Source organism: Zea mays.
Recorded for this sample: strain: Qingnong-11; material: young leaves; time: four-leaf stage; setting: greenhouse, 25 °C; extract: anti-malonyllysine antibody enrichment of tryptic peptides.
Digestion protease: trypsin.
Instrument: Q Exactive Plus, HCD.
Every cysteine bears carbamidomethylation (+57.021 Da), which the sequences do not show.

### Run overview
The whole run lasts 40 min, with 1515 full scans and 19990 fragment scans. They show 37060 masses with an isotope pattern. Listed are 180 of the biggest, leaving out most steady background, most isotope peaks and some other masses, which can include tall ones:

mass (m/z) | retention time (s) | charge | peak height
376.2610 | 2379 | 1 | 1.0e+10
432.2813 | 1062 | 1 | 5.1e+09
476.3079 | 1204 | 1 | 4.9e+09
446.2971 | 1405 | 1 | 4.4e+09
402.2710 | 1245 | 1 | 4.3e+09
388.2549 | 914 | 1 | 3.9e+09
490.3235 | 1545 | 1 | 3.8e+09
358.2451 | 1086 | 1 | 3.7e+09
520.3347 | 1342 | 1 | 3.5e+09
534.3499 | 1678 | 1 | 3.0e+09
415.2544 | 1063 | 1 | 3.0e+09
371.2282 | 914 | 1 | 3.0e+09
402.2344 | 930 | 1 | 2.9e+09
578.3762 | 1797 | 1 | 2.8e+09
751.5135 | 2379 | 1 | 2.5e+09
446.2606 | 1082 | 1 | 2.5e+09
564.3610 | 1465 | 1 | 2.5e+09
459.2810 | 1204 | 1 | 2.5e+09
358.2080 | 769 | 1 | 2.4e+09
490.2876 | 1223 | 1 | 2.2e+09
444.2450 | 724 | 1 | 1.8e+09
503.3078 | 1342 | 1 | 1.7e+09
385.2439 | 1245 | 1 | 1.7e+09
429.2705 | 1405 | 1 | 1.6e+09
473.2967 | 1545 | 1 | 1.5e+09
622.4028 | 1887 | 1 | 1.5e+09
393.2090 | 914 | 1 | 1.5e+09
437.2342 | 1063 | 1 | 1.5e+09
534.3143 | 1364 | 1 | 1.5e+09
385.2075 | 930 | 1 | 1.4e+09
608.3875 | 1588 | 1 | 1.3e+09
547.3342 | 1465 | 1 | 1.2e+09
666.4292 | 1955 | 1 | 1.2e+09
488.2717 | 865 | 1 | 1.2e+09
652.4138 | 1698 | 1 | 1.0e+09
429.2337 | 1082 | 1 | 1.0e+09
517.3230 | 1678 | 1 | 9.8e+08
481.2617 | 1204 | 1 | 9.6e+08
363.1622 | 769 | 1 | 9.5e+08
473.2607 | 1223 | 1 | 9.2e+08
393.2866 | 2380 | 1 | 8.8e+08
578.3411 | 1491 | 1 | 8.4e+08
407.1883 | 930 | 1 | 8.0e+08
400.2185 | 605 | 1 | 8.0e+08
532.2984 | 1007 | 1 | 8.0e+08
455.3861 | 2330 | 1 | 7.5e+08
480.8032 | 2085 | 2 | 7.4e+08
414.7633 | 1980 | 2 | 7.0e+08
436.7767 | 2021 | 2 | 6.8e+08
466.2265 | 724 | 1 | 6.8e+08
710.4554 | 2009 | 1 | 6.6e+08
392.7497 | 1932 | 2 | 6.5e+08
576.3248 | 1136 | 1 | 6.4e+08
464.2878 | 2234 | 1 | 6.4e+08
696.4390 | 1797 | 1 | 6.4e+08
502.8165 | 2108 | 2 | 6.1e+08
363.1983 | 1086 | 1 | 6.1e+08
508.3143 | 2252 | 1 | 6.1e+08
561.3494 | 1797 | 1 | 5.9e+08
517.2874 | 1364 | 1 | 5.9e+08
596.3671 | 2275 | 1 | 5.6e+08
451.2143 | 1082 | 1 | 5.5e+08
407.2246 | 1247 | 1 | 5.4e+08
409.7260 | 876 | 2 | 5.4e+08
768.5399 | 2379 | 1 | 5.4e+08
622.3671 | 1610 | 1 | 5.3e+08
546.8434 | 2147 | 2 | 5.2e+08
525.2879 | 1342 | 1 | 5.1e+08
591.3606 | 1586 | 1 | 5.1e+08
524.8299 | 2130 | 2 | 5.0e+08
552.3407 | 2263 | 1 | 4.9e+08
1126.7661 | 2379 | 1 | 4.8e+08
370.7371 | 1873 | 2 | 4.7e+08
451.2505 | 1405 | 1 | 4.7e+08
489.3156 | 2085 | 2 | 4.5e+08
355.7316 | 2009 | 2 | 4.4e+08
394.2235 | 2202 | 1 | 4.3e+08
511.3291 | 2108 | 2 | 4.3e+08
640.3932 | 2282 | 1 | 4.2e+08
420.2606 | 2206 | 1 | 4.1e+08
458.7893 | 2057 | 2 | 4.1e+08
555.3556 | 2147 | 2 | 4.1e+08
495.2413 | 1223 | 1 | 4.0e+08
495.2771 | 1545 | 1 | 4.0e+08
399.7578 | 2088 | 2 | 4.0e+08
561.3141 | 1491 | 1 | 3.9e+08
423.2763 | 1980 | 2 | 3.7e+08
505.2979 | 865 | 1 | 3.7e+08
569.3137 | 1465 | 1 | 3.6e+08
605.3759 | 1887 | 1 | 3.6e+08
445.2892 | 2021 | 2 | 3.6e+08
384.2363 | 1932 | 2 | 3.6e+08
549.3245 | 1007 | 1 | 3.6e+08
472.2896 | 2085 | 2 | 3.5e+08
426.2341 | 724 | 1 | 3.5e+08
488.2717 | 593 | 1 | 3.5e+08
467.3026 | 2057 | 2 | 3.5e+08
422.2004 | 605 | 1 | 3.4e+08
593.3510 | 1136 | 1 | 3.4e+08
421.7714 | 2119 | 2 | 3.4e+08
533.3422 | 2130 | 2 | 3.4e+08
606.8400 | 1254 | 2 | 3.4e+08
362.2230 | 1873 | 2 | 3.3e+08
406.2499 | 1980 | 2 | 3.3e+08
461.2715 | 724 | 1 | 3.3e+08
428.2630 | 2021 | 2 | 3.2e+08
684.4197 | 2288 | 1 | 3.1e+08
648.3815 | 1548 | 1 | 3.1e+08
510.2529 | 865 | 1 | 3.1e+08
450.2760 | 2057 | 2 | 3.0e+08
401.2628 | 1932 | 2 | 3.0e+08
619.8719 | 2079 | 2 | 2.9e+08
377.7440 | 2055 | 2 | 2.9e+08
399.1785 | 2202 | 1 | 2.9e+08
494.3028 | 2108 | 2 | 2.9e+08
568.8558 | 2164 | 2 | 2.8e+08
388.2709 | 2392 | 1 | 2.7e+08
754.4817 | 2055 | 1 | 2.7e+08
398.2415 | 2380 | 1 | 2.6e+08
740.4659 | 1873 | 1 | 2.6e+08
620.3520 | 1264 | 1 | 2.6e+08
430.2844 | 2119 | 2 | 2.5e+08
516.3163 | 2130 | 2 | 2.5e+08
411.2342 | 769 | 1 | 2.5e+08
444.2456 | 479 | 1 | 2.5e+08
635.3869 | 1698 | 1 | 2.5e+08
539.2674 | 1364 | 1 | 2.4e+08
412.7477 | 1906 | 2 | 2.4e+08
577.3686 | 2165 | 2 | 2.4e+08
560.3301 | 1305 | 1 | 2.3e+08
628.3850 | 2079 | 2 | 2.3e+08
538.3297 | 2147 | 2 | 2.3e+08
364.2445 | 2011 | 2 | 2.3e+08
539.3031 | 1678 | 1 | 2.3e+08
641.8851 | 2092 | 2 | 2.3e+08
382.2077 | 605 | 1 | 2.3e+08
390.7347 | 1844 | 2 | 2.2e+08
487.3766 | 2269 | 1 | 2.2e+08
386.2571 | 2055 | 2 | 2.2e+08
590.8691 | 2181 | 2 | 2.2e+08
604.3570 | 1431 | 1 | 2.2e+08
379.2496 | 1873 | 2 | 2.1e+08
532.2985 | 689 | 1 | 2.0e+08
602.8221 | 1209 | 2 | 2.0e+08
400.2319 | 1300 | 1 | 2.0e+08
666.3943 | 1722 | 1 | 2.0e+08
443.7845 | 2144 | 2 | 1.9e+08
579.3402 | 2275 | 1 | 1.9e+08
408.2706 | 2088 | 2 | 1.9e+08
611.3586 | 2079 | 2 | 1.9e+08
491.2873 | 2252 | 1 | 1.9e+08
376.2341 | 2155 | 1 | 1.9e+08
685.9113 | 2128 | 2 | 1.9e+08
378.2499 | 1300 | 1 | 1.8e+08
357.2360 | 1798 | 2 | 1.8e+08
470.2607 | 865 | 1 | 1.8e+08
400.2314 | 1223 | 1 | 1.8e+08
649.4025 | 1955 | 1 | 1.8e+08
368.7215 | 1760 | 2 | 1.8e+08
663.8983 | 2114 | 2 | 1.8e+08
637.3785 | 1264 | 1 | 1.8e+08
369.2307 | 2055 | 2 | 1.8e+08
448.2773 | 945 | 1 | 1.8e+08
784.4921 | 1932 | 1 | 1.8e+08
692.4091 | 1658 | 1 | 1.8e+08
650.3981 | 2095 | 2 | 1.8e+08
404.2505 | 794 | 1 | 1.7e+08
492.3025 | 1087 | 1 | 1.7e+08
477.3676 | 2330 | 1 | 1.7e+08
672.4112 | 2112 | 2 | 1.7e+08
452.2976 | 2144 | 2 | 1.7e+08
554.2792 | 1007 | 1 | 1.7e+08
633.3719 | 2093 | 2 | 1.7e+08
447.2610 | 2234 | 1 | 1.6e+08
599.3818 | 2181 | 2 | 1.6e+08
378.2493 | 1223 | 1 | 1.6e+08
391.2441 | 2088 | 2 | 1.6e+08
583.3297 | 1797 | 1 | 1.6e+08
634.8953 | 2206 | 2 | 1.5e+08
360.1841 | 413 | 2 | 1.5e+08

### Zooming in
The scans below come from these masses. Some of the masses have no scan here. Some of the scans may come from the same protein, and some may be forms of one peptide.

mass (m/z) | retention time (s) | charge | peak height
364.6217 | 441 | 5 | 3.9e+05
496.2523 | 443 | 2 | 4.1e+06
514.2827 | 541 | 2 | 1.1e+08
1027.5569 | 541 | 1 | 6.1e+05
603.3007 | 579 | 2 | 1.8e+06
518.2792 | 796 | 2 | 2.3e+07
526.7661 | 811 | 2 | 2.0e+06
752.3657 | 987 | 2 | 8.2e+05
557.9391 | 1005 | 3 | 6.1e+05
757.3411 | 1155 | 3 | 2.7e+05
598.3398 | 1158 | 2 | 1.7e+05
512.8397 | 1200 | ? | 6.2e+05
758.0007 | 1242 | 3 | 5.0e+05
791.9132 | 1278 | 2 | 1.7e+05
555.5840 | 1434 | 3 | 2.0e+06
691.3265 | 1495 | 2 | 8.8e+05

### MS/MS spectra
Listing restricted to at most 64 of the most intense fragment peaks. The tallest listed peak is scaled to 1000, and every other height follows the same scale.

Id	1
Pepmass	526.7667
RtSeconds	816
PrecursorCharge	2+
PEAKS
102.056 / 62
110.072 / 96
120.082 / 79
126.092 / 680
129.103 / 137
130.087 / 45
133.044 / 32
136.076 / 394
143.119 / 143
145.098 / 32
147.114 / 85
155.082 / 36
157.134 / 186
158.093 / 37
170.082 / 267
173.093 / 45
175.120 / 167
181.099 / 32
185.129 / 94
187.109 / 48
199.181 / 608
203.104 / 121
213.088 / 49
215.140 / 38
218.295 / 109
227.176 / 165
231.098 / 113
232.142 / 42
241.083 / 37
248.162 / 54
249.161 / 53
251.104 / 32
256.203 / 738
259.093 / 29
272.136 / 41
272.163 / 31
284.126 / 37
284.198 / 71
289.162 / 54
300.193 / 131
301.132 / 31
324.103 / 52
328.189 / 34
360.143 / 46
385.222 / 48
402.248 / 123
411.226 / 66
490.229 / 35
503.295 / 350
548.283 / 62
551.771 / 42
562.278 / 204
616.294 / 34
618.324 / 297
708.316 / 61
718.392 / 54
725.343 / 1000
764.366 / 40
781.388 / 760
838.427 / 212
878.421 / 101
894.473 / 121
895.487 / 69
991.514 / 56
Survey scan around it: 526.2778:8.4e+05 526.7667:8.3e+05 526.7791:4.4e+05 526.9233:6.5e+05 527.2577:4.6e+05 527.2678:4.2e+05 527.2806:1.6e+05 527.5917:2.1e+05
Fragment assignments:
175.120	y1
289.162	y2
402.248	y3
562.278	y4
725.343	y5
838.427	y6
328.189	b2
764.366	b5
158.093	y1-NH3
272.136	y2-NH3
385.222	y3-NH3
708.316	y5-NH3
187.109	a1
300.193	a2
133.044	imm(C(cam))
136.076	imm(Y)
Top candidate: K[+86.0004]IYCINR - very strong, 99%
Protein: aspartate--tRNA ligase (LOC100283444, C0P4T5)

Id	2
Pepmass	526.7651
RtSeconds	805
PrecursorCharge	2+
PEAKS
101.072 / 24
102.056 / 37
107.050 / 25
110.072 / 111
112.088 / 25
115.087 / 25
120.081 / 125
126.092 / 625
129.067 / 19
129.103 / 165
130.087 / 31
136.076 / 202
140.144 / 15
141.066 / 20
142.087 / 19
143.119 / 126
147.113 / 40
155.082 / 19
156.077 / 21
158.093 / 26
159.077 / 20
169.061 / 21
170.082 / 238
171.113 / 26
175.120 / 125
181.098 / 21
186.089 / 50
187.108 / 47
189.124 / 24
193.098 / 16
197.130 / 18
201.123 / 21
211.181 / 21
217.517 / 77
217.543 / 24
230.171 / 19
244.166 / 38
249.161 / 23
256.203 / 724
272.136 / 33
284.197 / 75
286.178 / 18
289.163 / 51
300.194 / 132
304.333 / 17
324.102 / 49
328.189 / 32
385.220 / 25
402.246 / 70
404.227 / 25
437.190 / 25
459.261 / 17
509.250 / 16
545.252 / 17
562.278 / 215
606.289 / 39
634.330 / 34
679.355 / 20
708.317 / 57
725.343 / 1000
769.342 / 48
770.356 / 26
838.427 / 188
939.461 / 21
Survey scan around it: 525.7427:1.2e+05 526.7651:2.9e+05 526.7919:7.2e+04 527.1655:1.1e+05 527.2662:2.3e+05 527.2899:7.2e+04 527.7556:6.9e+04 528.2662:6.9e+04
The same precursor as scan 1 and at about the same time. Shared peaks include that scan's b2, y1, y2, y3, y4, y5 and y6.
Fragment assignments:
175.120	y1
289.163	y2
402.246	y3
562.278	y4
725.343	y5
838.427	y6
328.189	b2
158.093	y1-NH3
272.136	y2-NH3
385.220	y3-NH3
545.252	y4-NH3
708.317	y5-NH3
187.108	a1
300.194	a2
324.102	int. YC
437.190	int. IYC
112.088	imm(R-NH3)
136.076	imm(Y)
Top candidate: K[+86.0004]IYCINR - very strong, 99%
Protein: aspartate--tRNA ligase (LOC100283444, C0P4T5)

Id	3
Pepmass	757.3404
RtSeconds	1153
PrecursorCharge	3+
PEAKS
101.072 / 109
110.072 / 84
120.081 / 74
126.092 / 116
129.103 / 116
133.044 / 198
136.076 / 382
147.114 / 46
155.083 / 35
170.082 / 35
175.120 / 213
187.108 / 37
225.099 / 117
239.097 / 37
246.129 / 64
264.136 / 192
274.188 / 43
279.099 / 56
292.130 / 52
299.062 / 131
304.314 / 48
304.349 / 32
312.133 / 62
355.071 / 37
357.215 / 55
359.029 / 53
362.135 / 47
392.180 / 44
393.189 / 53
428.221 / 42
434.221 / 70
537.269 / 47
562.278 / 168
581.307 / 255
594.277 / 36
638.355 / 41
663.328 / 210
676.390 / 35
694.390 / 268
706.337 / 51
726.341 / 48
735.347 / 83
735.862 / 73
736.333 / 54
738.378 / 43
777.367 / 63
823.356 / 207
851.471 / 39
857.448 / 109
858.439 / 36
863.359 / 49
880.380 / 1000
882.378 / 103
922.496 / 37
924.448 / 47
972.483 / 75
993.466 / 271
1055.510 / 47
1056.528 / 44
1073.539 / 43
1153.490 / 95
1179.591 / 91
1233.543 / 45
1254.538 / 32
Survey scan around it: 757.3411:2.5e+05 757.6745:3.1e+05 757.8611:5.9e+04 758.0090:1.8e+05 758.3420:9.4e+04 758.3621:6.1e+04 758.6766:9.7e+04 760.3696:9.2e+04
Fragment assignments:
175.120	y1
274.188	y2
434.221	y3
562.278	y4
663.328	y5
823.356	y6
880.380	y7
993.466	y8
1153.490	y9
1254.538	y10
225.099	b2
312.133	b3
738.378	b6
863.359	y7-NH3
393.189	b4-H2O
187.108	int. SV
279.099	int. YD
392.180	int. IYD
101.072	imm(Q)
110.072	imm(H)
133.044	imm(C(cam))
136.076	imm(Y)
Top candidate: SHSVK[+86.0004]IYDTCIGCTQCVR - very strong, 99%
Protein: a variant or close relative of Photosystem I iron-sulfur center (psaC, P11601)

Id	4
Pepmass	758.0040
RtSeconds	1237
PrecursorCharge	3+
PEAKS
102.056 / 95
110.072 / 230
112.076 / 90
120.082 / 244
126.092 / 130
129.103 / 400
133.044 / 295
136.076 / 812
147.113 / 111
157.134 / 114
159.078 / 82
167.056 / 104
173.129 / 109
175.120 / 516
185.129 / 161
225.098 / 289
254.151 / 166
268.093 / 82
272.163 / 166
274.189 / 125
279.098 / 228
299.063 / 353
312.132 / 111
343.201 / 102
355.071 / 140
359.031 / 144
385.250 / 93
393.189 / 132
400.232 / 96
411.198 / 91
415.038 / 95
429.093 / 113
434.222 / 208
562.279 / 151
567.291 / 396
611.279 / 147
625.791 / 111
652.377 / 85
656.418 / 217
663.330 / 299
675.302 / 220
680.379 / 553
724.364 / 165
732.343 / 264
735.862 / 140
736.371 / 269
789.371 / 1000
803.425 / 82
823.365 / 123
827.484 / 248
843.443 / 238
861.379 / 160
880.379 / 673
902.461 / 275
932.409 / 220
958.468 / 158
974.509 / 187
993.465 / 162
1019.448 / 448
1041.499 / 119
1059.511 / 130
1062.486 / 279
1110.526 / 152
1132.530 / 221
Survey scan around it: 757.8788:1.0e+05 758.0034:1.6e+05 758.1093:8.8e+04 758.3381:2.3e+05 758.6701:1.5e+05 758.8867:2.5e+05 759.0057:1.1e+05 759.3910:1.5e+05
Fragment assignments:
175.120	y1
274.189	y2
434.222	y3
562.279	y4
663.330	y5
823.365	y6
880.379	y7
993.465	y8
225.098	b2
312.132	b3
411.198	b4
393.189	b4-H2O
110.072	imm(H)
133.044	imm(C(cam))
136.076	imm(Y)
Top candidate: SHSVK[+86.0004]IYDTCIGCTQCVR isolated at M+2 - strong, 90%
Protein: a variant or close relative of Photosystem I iron-sulfur center (psaC, P11601)

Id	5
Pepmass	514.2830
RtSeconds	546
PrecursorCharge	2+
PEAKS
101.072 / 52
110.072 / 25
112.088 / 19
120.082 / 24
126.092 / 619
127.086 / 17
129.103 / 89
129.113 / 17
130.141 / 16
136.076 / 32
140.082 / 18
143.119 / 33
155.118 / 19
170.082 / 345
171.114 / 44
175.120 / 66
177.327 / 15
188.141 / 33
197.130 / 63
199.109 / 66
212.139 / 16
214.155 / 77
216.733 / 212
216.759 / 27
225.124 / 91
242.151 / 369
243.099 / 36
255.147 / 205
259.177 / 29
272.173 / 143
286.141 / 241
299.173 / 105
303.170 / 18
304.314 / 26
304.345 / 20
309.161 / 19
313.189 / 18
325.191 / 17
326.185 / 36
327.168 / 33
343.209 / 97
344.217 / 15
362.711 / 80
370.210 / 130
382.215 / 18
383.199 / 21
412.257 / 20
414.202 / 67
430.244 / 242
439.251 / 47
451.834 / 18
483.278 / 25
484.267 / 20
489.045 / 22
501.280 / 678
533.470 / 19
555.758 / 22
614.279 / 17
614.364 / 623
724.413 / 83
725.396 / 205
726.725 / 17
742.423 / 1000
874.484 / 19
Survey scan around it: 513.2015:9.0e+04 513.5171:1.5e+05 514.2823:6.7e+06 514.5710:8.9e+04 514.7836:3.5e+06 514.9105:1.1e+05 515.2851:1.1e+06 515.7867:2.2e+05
Fragment assignments:
175.120	y1
272.173	y2
343.209	y3
430.244	y4
501.280	y5
614.364	y6
742.423	y7
286.141	b2
414.202	b3
255.147	y2-NH3
326.185	y3-NH3
299.173	y6-NH3++
724.413	y7-H2O
725.396	y7-NH3
362.711	y7-H2O++
214.155	int. QI-CO
242.151	int. QI
313.189	int. QIA
327.168	int. ASAP
101.072	imm(Q)
112.088	imm(R-NH3)
129.113	imm(R)
344.217	y3 iso1
Top candidate: AK[+86.0004]QIASAPR - very strong, 99%
Protein: Photosystem I iron-sulfur center (psaC, P11601)

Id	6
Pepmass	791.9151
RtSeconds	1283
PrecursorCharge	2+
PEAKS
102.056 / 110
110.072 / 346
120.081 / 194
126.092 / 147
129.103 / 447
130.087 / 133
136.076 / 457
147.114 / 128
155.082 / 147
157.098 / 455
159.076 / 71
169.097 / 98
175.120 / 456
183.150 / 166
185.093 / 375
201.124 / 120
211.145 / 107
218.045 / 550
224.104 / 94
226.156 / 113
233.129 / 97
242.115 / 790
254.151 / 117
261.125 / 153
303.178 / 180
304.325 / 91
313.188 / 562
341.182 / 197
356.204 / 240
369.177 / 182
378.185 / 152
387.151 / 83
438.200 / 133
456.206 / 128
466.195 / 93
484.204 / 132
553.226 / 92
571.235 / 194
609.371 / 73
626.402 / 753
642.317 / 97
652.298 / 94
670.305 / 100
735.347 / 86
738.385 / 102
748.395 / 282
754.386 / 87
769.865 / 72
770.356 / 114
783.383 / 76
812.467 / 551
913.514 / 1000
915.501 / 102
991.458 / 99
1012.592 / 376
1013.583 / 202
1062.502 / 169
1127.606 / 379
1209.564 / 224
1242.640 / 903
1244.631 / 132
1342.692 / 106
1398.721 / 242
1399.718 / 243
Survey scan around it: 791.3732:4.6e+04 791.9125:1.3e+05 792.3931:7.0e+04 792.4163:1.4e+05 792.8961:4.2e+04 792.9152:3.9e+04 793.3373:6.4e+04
Fragment assignments:
175.120	y1
303.178	y2
626.402	y5
812.467	y7
913.514	y8
1012.592	y9
1127.606	y10
1242.640	y11
1398.721	y13
748.395	y14++
185.093	b2
242.115	b3
341.182	b4
456.206	b5
571.235	b6
670.305	b7
609.371	y5-NH3
224.104	b3-H2O
438.200	b5-H2O
553.226	b6-H2O
652.298	b7-H2O
157.098	a2
313.188	a4
642.317	a7
155.082	int. PG
159.076	int. TG
183.150	int. PL-CO
201.124	int. VT
211.145	int. PL
254.151	int. PGV
369.177	int. PGVD
387.151	int. GVDD
484.204	int. PGVDD
102.056	imm(E)
1013.583	y9 iso1
1399.718	y13 iso1
Top candidate: SPGVDDVTGEPLIQR - strong, 90%
Protein: adenylate kinase (ADK-B_2, A0A3L6FJV6)

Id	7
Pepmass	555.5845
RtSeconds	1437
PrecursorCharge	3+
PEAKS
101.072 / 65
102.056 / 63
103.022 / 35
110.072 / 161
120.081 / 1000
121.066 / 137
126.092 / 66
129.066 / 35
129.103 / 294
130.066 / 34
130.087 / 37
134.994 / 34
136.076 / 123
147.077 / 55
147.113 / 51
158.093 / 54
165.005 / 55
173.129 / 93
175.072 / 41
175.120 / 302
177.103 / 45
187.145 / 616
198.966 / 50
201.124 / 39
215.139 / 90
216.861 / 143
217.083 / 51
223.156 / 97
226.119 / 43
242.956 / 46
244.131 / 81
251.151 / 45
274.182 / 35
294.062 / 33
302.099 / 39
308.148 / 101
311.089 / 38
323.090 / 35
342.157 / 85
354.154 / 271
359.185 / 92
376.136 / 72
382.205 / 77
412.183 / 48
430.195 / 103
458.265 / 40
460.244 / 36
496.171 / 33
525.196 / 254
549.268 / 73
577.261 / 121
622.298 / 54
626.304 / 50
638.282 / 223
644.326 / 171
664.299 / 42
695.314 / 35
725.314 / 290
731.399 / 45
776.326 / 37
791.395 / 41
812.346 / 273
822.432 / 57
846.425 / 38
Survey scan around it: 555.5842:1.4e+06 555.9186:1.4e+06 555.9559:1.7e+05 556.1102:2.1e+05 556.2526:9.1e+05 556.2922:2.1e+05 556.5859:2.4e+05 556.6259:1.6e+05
Fragment assignments: none made
Top candidate: unknown

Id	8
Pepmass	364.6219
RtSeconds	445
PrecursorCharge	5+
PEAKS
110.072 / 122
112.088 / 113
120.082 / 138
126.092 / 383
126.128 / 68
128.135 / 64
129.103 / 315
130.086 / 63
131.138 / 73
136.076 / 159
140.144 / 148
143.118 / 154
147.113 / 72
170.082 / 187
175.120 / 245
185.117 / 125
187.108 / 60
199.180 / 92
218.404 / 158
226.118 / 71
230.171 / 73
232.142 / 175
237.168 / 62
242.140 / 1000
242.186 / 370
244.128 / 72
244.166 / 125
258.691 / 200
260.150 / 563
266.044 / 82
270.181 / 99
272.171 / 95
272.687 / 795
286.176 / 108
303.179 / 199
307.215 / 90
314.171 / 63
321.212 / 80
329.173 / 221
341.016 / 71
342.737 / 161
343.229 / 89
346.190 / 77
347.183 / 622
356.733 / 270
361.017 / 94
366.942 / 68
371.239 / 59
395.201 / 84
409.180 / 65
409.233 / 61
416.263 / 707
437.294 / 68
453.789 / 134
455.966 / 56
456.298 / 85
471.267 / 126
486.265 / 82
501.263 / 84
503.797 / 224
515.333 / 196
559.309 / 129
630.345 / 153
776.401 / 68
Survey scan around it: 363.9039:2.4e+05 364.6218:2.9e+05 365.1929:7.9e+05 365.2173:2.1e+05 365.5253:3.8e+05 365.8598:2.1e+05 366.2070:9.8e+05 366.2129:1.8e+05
Fragment assignments: none made
Top candidate: no peptide assigned

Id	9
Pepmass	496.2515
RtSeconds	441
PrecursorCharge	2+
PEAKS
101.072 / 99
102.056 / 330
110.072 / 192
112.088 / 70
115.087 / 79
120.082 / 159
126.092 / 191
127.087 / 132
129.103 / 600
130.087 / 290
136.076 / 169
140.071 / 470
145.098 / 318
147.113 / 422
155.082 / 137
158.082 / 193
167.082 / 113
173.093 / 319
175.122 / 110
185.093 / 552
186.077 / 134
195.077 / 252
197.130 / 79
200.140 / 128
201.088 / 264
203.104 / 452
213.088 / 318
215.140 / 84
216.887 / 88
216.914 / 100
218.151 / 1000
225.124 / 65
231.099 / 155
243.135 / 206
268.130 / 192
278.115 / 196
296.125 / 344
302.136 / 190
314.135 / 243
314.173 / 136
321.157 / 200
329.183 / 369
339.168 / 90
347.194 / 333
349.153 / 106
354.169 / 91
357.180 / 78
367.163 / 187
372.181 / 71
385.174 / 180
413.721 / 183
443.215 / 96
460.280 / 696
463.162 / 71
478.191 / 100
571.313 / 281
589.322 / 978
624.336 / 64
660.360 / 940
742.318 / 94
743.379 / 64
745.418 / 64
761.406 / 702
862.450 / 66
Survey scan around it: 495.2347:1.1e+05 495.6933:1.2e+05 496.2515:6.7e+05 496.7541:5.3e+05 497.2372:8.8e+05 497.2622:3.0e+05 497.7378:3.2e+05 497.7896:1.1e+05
Fragment assignments:
147.113	y1
218.151	y2
347.194	y3
460.280	y4
589.322	y5
660.360	y6
761.406	y7
862.450	y8
231.099	b2
129.103	y1-H2O
130.087	y1-NH3
200.140	y2-H2O
329.183	y3-H2O
571.313	y5-H2O
213.088	b2-H2O
314.135	b3-H2O
385.174	b4-H2O
102.056	a1
203.104	a2
145.098	int. TA-CO
155.082	int. TA-H2O
173.093	int. TA
201.088	int. AE
215.140	int. EL-CO
225.124	int. EL-H2O
243.135	int. EL
302.136	int. TAE
314.173	int. AEL
354.169	int. ELE-H2O
372.181	int. ELE
443.215	int. AELE
Top candidate: ETTAELEAK - very strong, 99%
Protein: ATP synthase B chain (B6T0F6)

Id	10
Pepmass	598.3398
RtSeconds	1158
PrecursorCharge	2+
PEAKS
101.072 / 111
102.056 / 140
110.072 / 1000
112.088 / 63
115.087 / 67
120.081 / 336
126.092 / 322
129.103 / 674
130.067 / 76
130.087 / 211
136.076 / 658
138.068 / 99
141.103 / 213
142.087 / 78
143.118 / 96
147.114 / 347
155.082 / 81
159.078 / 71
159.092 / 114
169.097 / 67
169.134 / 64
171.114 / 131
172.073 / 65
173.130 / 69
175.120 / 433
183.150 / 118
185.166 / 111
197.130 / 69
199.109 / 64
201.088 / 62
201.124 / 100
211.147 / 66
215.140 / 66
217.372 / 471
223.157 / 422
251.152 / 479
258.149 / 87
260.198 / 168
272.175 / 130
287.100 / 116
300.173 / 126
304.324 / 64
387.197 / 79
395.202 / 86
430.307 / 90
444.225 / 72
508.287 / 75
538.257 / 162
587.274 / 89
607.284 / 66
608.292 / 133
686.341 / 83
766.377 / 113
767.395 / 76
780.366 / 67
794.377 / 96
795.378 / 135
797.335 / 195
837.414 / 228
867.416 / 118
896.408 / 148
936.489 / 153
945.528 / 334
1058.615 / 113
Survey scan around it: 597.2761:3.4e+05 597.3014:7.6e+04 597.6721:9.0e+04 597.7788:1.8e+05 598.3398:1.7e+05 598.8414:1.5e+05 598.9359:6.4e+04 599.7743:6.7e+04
Fragment assignments:
147.114	y1
260.198	y2
430.307	y4
945.528	y9
1058.615	y10
251.152	b2
395.202	b4
508.287	b5
766.377	b7
837.414	b8
936.489	b9
129.103	y1-H2O
130.087	y1-NH3
223.157	a2
258.149	int. LSG
102.056	imm(E)
110.072	imm(H)
Top candidate: HLSGLEEAVLK - very strong, 99%
Protein: CCT-theta (ZEAMMB73_Zm00001d007508, A0A1D6F6Y9)

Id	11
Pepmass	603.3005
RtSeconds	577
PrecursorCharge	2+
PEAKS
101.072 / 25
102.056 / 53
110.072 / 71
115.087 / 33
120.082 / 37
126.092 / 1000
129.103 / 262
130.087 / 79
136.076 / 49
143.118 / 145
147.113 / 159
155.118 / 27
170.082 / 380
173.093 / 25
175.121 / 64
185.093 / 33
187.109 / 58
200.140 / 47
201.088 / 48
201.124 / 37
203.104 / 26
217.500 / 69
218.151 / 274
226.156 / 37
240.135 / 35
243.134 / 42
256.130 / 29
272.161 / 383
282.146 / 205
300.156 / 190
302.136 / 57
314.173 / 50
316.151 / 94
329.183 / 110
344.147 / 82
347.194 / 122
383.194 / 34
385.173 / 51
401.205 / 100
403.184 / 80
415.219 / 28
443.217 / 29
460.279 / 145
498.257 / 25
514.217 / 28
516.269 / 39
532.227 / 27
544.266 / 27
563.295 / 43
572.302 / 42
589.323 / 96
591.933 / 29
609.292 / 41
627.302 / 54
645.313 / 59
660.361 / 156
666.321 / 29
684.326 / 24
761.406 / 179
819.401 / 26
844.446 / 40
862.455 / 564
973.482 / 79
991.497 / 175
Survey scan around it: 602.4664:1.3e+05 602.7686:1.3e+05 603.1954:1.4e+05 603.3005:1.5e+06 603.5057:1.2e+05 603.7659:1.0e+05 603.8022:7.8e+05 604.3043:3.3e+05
Compared with scan 9, this peptide measures about 214.10 Da heavier. Shared peaks include that scan's y1, y2, y3, y4, y5, y6, y7 and y8.
Fragment assignments:
147.113	y1
218.151	y2
347.194	y3
460.279	y4
589.323	y5
660.361	y6
761.406	y7
862.455	y8
991.497	y9
344.147	b2
129.103	y1-H2O
130.087	y1-NH3
200.140	y2-H2O
201.124	y2-NH3
329.183	y3-H2O
844.446	y8-H2O
973.482	y9-H2O
187.109	a1
316.151	a2
302.136	int. TAE
314.173	int. AEL
403.184	int. ETTA
415.219	int. TAEL
443.217	int. AELE
102.056	imm(E)
Top candidate: K[+86.0004]ETTAELEAK - very strong, 99%
Protein: ATP synthase B chain (B6T0F6)

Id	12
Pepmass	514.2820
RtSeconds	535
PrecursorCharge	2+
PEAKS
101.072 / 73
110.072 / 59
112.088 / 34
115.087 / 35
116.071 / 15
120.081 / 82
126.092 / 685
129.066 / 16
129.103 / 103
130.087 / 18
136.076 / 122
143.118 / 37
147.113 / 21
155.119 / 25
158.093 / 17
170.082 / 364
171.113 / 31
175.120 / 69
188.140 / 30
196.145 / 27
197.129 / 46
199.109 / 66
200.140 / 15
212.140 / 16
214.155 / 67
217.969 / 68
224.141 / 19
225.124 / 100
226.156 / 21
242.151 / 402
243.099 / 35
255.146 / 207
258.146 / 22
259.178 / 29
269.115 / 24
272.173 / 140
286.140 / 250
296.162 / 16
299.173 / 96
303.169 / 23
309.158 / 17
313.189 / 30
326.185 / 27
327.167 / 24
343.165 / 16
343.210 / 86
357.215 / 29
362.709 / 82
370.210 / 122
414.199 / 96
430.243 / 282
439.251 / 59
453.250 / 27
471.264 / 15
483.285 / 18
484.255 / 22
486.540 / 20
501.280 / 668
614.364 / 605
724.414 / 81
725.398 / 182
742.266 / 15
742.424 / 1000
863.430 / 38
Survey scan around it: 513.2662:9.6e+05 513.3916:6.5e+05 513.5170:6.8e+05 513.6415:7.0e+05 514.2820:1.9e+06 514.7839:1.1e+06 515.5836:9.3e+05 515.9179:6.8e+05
Same precursor as scan 5 and at about the same time. Shared peaks include that scan's b3, y1, y2, y3, y4, y5, y6 and y7.
Fragment assignments:
175.120	y1
272.173	y2
343.210	y3
430.243	y4
501.280	y5
614.364	y6
742.424	y7
286.140	b2
414.199	b3
158.093	y1-NH3
255.146	y2-NH3
326.185	y3-NH3
484.255	y5-NH3
299.173	y6-NH3++
724.414	y7-H2O
725.398	y7-NH3
362.709	y7-H2O++
269.115	b2-NH3
258.146	a2
214.155	int. QI-CO
242.151	int. QI
313.189	int. QIA
327.167	int. ASAP
343.165	int. K[+86.0004]Q
101.072	imm(Q)
112.088	imm(R-NH3)
Top candidate: AK[+86.0004]QIASAPR - very strong, 99%
Protein: Photosystem I iron-sulfur center (psaC, P11601)

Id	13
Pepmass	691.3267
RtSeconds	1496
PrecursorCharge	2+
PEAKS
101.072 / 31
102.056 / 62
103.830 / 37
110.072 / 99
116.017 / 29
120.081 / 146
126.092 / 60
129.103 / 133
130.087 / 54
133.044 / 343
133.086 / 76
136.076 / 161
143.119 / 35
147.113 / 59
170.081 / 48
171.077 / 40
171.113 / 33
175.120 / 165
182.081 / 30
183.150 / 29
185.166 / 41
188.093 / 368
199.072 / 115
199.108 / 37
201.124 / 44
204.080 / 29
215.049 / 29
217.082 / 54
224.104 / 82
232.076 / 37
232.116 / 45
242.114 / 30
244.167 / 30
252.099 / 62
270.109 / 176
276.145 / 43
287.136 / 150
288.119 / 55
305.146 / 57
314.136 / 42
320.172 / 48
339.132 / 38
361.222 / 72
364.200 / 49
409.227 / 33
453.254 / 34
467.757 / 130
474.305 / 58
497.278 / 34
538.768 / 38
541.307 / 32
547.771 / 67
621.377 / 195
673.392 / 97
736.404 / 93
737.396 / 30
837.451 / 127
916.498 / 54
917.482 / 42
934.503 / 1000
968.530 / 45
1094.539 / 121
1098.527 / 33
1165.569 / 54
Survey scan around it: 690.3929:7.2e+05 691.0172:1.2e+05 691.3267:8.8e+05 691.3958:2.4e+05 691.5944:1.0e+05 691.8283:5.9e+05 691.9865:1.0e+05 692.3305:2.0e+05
Fragment assignments:
175.120	y1
361.222	y3
474.305	y4
621.377	y5
736.404	y6
837.451	y7
934.503	y8
467.757	y8++
1094.539	y9
547.771	y9++
1165.569	y10
217.082	b2
288.119	b3
916.498	y8-H2O
917.482	y8-NH3
538.768	y9-H2O++
199.072	b2-H2O
270.109	b3-H2O
102.056	a1
171.113	int. PT-CO
199.108	int. PT
201.124	int. LS
204.080	int. AC-CO
232.076	int. AC
314.136	int. PTD
120.081	imm(F)
133.044	imm(C(cam))
737.396	y6 iso1
Top candidate: ESACPTDFLSVR - very strong, 99%
Protein: Photosystem I iron-sulfur center (psaC, P11601)

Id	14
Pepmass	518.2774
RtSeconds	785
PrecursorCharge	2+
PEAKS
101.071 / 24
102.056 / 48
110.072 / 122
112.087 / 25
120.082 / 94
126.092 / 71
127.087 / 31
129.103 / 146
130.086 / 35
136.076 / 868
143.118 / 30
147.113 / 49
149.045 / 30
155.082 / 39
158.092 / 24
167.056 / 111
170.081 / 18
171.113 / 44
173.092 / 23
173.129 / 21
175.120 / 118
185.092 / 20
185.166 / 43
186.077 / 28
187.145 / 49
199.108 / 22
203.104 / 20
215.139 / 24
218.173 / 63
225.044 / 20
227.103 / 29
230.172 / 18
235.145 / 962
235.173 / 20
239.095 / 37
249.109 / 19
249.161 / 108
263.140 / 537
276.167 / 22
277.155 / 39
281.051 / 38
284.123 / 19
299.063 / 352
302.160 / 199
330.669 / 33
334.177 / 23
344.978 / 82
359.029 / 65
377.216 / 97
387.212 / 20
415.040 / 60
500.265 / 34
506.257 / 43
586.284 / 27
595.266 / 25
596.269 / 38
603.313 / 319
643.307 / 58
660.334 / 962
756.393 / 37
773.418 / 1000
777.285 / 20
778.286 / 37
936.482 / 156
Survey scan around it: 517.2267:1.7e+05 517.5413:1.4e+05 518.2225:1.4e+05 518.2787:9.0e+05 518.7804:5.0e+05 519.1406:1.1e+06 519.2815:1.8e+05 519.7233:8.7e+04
Fragment assignments:
175.120	y1
276.167	y2
377.216	y3
506.257	y4
603.313	y5
302.160	y5++
660.334	y6
330.669	y6++
773.418	y7
387.212	y7++
936.482	y8
263.140	b2
158.092	y1-NH3
586.284	y5-NH3
643.307	y6-NH3
756.393	y7-NH3
235.145	a2
127.087	int. GP-CO
143.118	int. LG-CO
155.082	int. GP
171.113	int. LG
185.092	int. TT-H2O
199.108	int. PE-CO
203.104	int. TT
227.103	int. PE
249.161	int. YL-CO
277.155	int. YL
284.123	int. GPE
334.177	int. YLG
102.056	imm(E)
112.087	imm(R-NH3)
136.076	imm(Y)
Top candidate: VYLGPETTR - very strong, 99%
Protein: Photosystem I iron-sulfur center (psaC, P11601)

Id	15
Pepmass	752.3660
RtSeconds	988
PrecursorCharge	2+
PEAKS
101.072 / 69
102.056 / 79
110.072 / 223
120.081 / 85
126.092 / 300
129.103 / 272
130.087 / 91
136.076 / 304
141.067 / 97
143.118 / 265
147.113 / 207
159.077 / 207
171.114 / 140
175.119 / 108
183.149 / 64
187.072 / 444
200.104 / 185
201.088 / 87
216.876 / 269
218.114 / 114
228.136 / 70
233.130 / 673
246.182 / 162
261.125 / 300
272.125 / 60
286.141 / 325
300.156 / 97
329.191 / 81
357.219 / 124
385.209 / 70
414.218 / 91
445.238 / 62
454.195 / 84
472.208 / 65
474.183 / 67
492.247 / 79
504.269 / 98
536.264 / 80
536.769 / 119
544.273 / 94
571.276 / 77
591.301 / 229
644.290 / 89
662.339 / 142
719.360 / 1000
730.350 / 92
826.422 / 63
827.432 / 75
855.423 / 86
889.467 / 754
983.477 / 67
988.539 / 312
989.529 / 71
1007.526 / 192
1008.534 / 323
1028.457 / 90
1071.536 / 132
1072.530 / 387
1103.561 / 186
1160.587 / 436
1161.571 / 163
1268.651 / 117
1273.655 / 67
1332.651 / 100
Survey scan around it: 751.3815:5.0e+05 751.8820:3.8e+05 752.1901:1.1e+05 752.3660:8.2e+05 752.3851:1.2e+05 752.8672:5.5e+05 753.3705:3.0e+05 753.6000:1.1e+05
Fragment assignments:
147.113	y1
246.182	y2
504.269	y4
591.301	y5
662.339	y6
719.360	y7
187.072	b2
300.156	b3
472.208	b5
571.276	b6
129.103	y1-H2O
130.087	y1-NH3
357.219	y3-H2O
454.195	b5-H2O
159.077	a2
272.125	int. GDV
286.141	int. LGD
385.209	int. LGDV
102.056	imm(E)
Top candidate: GELGDVK[+86.0004]GASEEVK - very strong, 99%
Protein: ATP synthase B chain (B6T0F6)

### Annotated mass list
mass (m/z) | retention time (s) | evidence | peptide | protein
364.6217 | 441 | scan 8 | unknown | -
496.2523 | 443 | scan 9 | ETTAELEAK | ATP synthase B chain (B6T0F6)
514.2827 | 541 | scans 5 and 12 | AK[+86.0004]QIASAPR | psaC
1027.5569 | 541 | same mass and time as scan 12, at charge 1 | AK[+86.0004]QIASAPR | psaC
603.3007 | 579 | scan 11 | K[+86.0004]ETTAELEAK | ATP synthase B chain (B6T0F6)
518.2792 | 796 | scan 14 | VYLGPETTR | psaC
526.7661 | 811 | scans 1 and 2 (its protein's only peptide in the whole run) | K[+86.0004]IYCINR | aspartate--tRNA ligase (C0P4T5) (rests on one peptide)
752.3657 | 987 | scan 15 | GELGDVK[+86.0004]GASEEVK | ATP synthase B chain (B6T0F6)
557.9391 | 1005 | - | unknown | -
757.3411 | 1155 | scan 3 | SHSVK[+86.0004]IYDTCIGCTQCVR | a variant or close relative of psaC
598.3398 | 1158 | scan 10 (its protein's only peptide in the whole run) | HLSGLEEAVLK | CCT-theta (A0A1D6F6Y9) (rests on one peptide)
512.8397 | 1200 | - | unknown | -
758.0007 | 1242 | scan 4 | SHSVK[+86.0004]IYDTCIGCTQCVR isolated at M+2 | a variant or close relative of psaC
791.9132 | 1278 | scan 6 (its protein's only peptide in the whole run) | SPGVDDVTGEPLIQR | adenylate kinase (A0A3L6FJV6) (rests on one peptide)
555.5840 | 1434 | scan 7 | unknown | -
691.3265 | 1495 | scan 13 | ESACPTDFLSVR | psaC

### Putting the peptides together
- Scans 3, 4, 5, 12, 13 and 14: 4 peptides of Photosystem I iron-sulfur center (psaC, P11601) or of its close relatives.
- Scans 9, 11 and 15: 3 peptides of ATP synthase B chain (B6T0F6). These scans cover residues 119-132 and 158-167 of its 216 residues.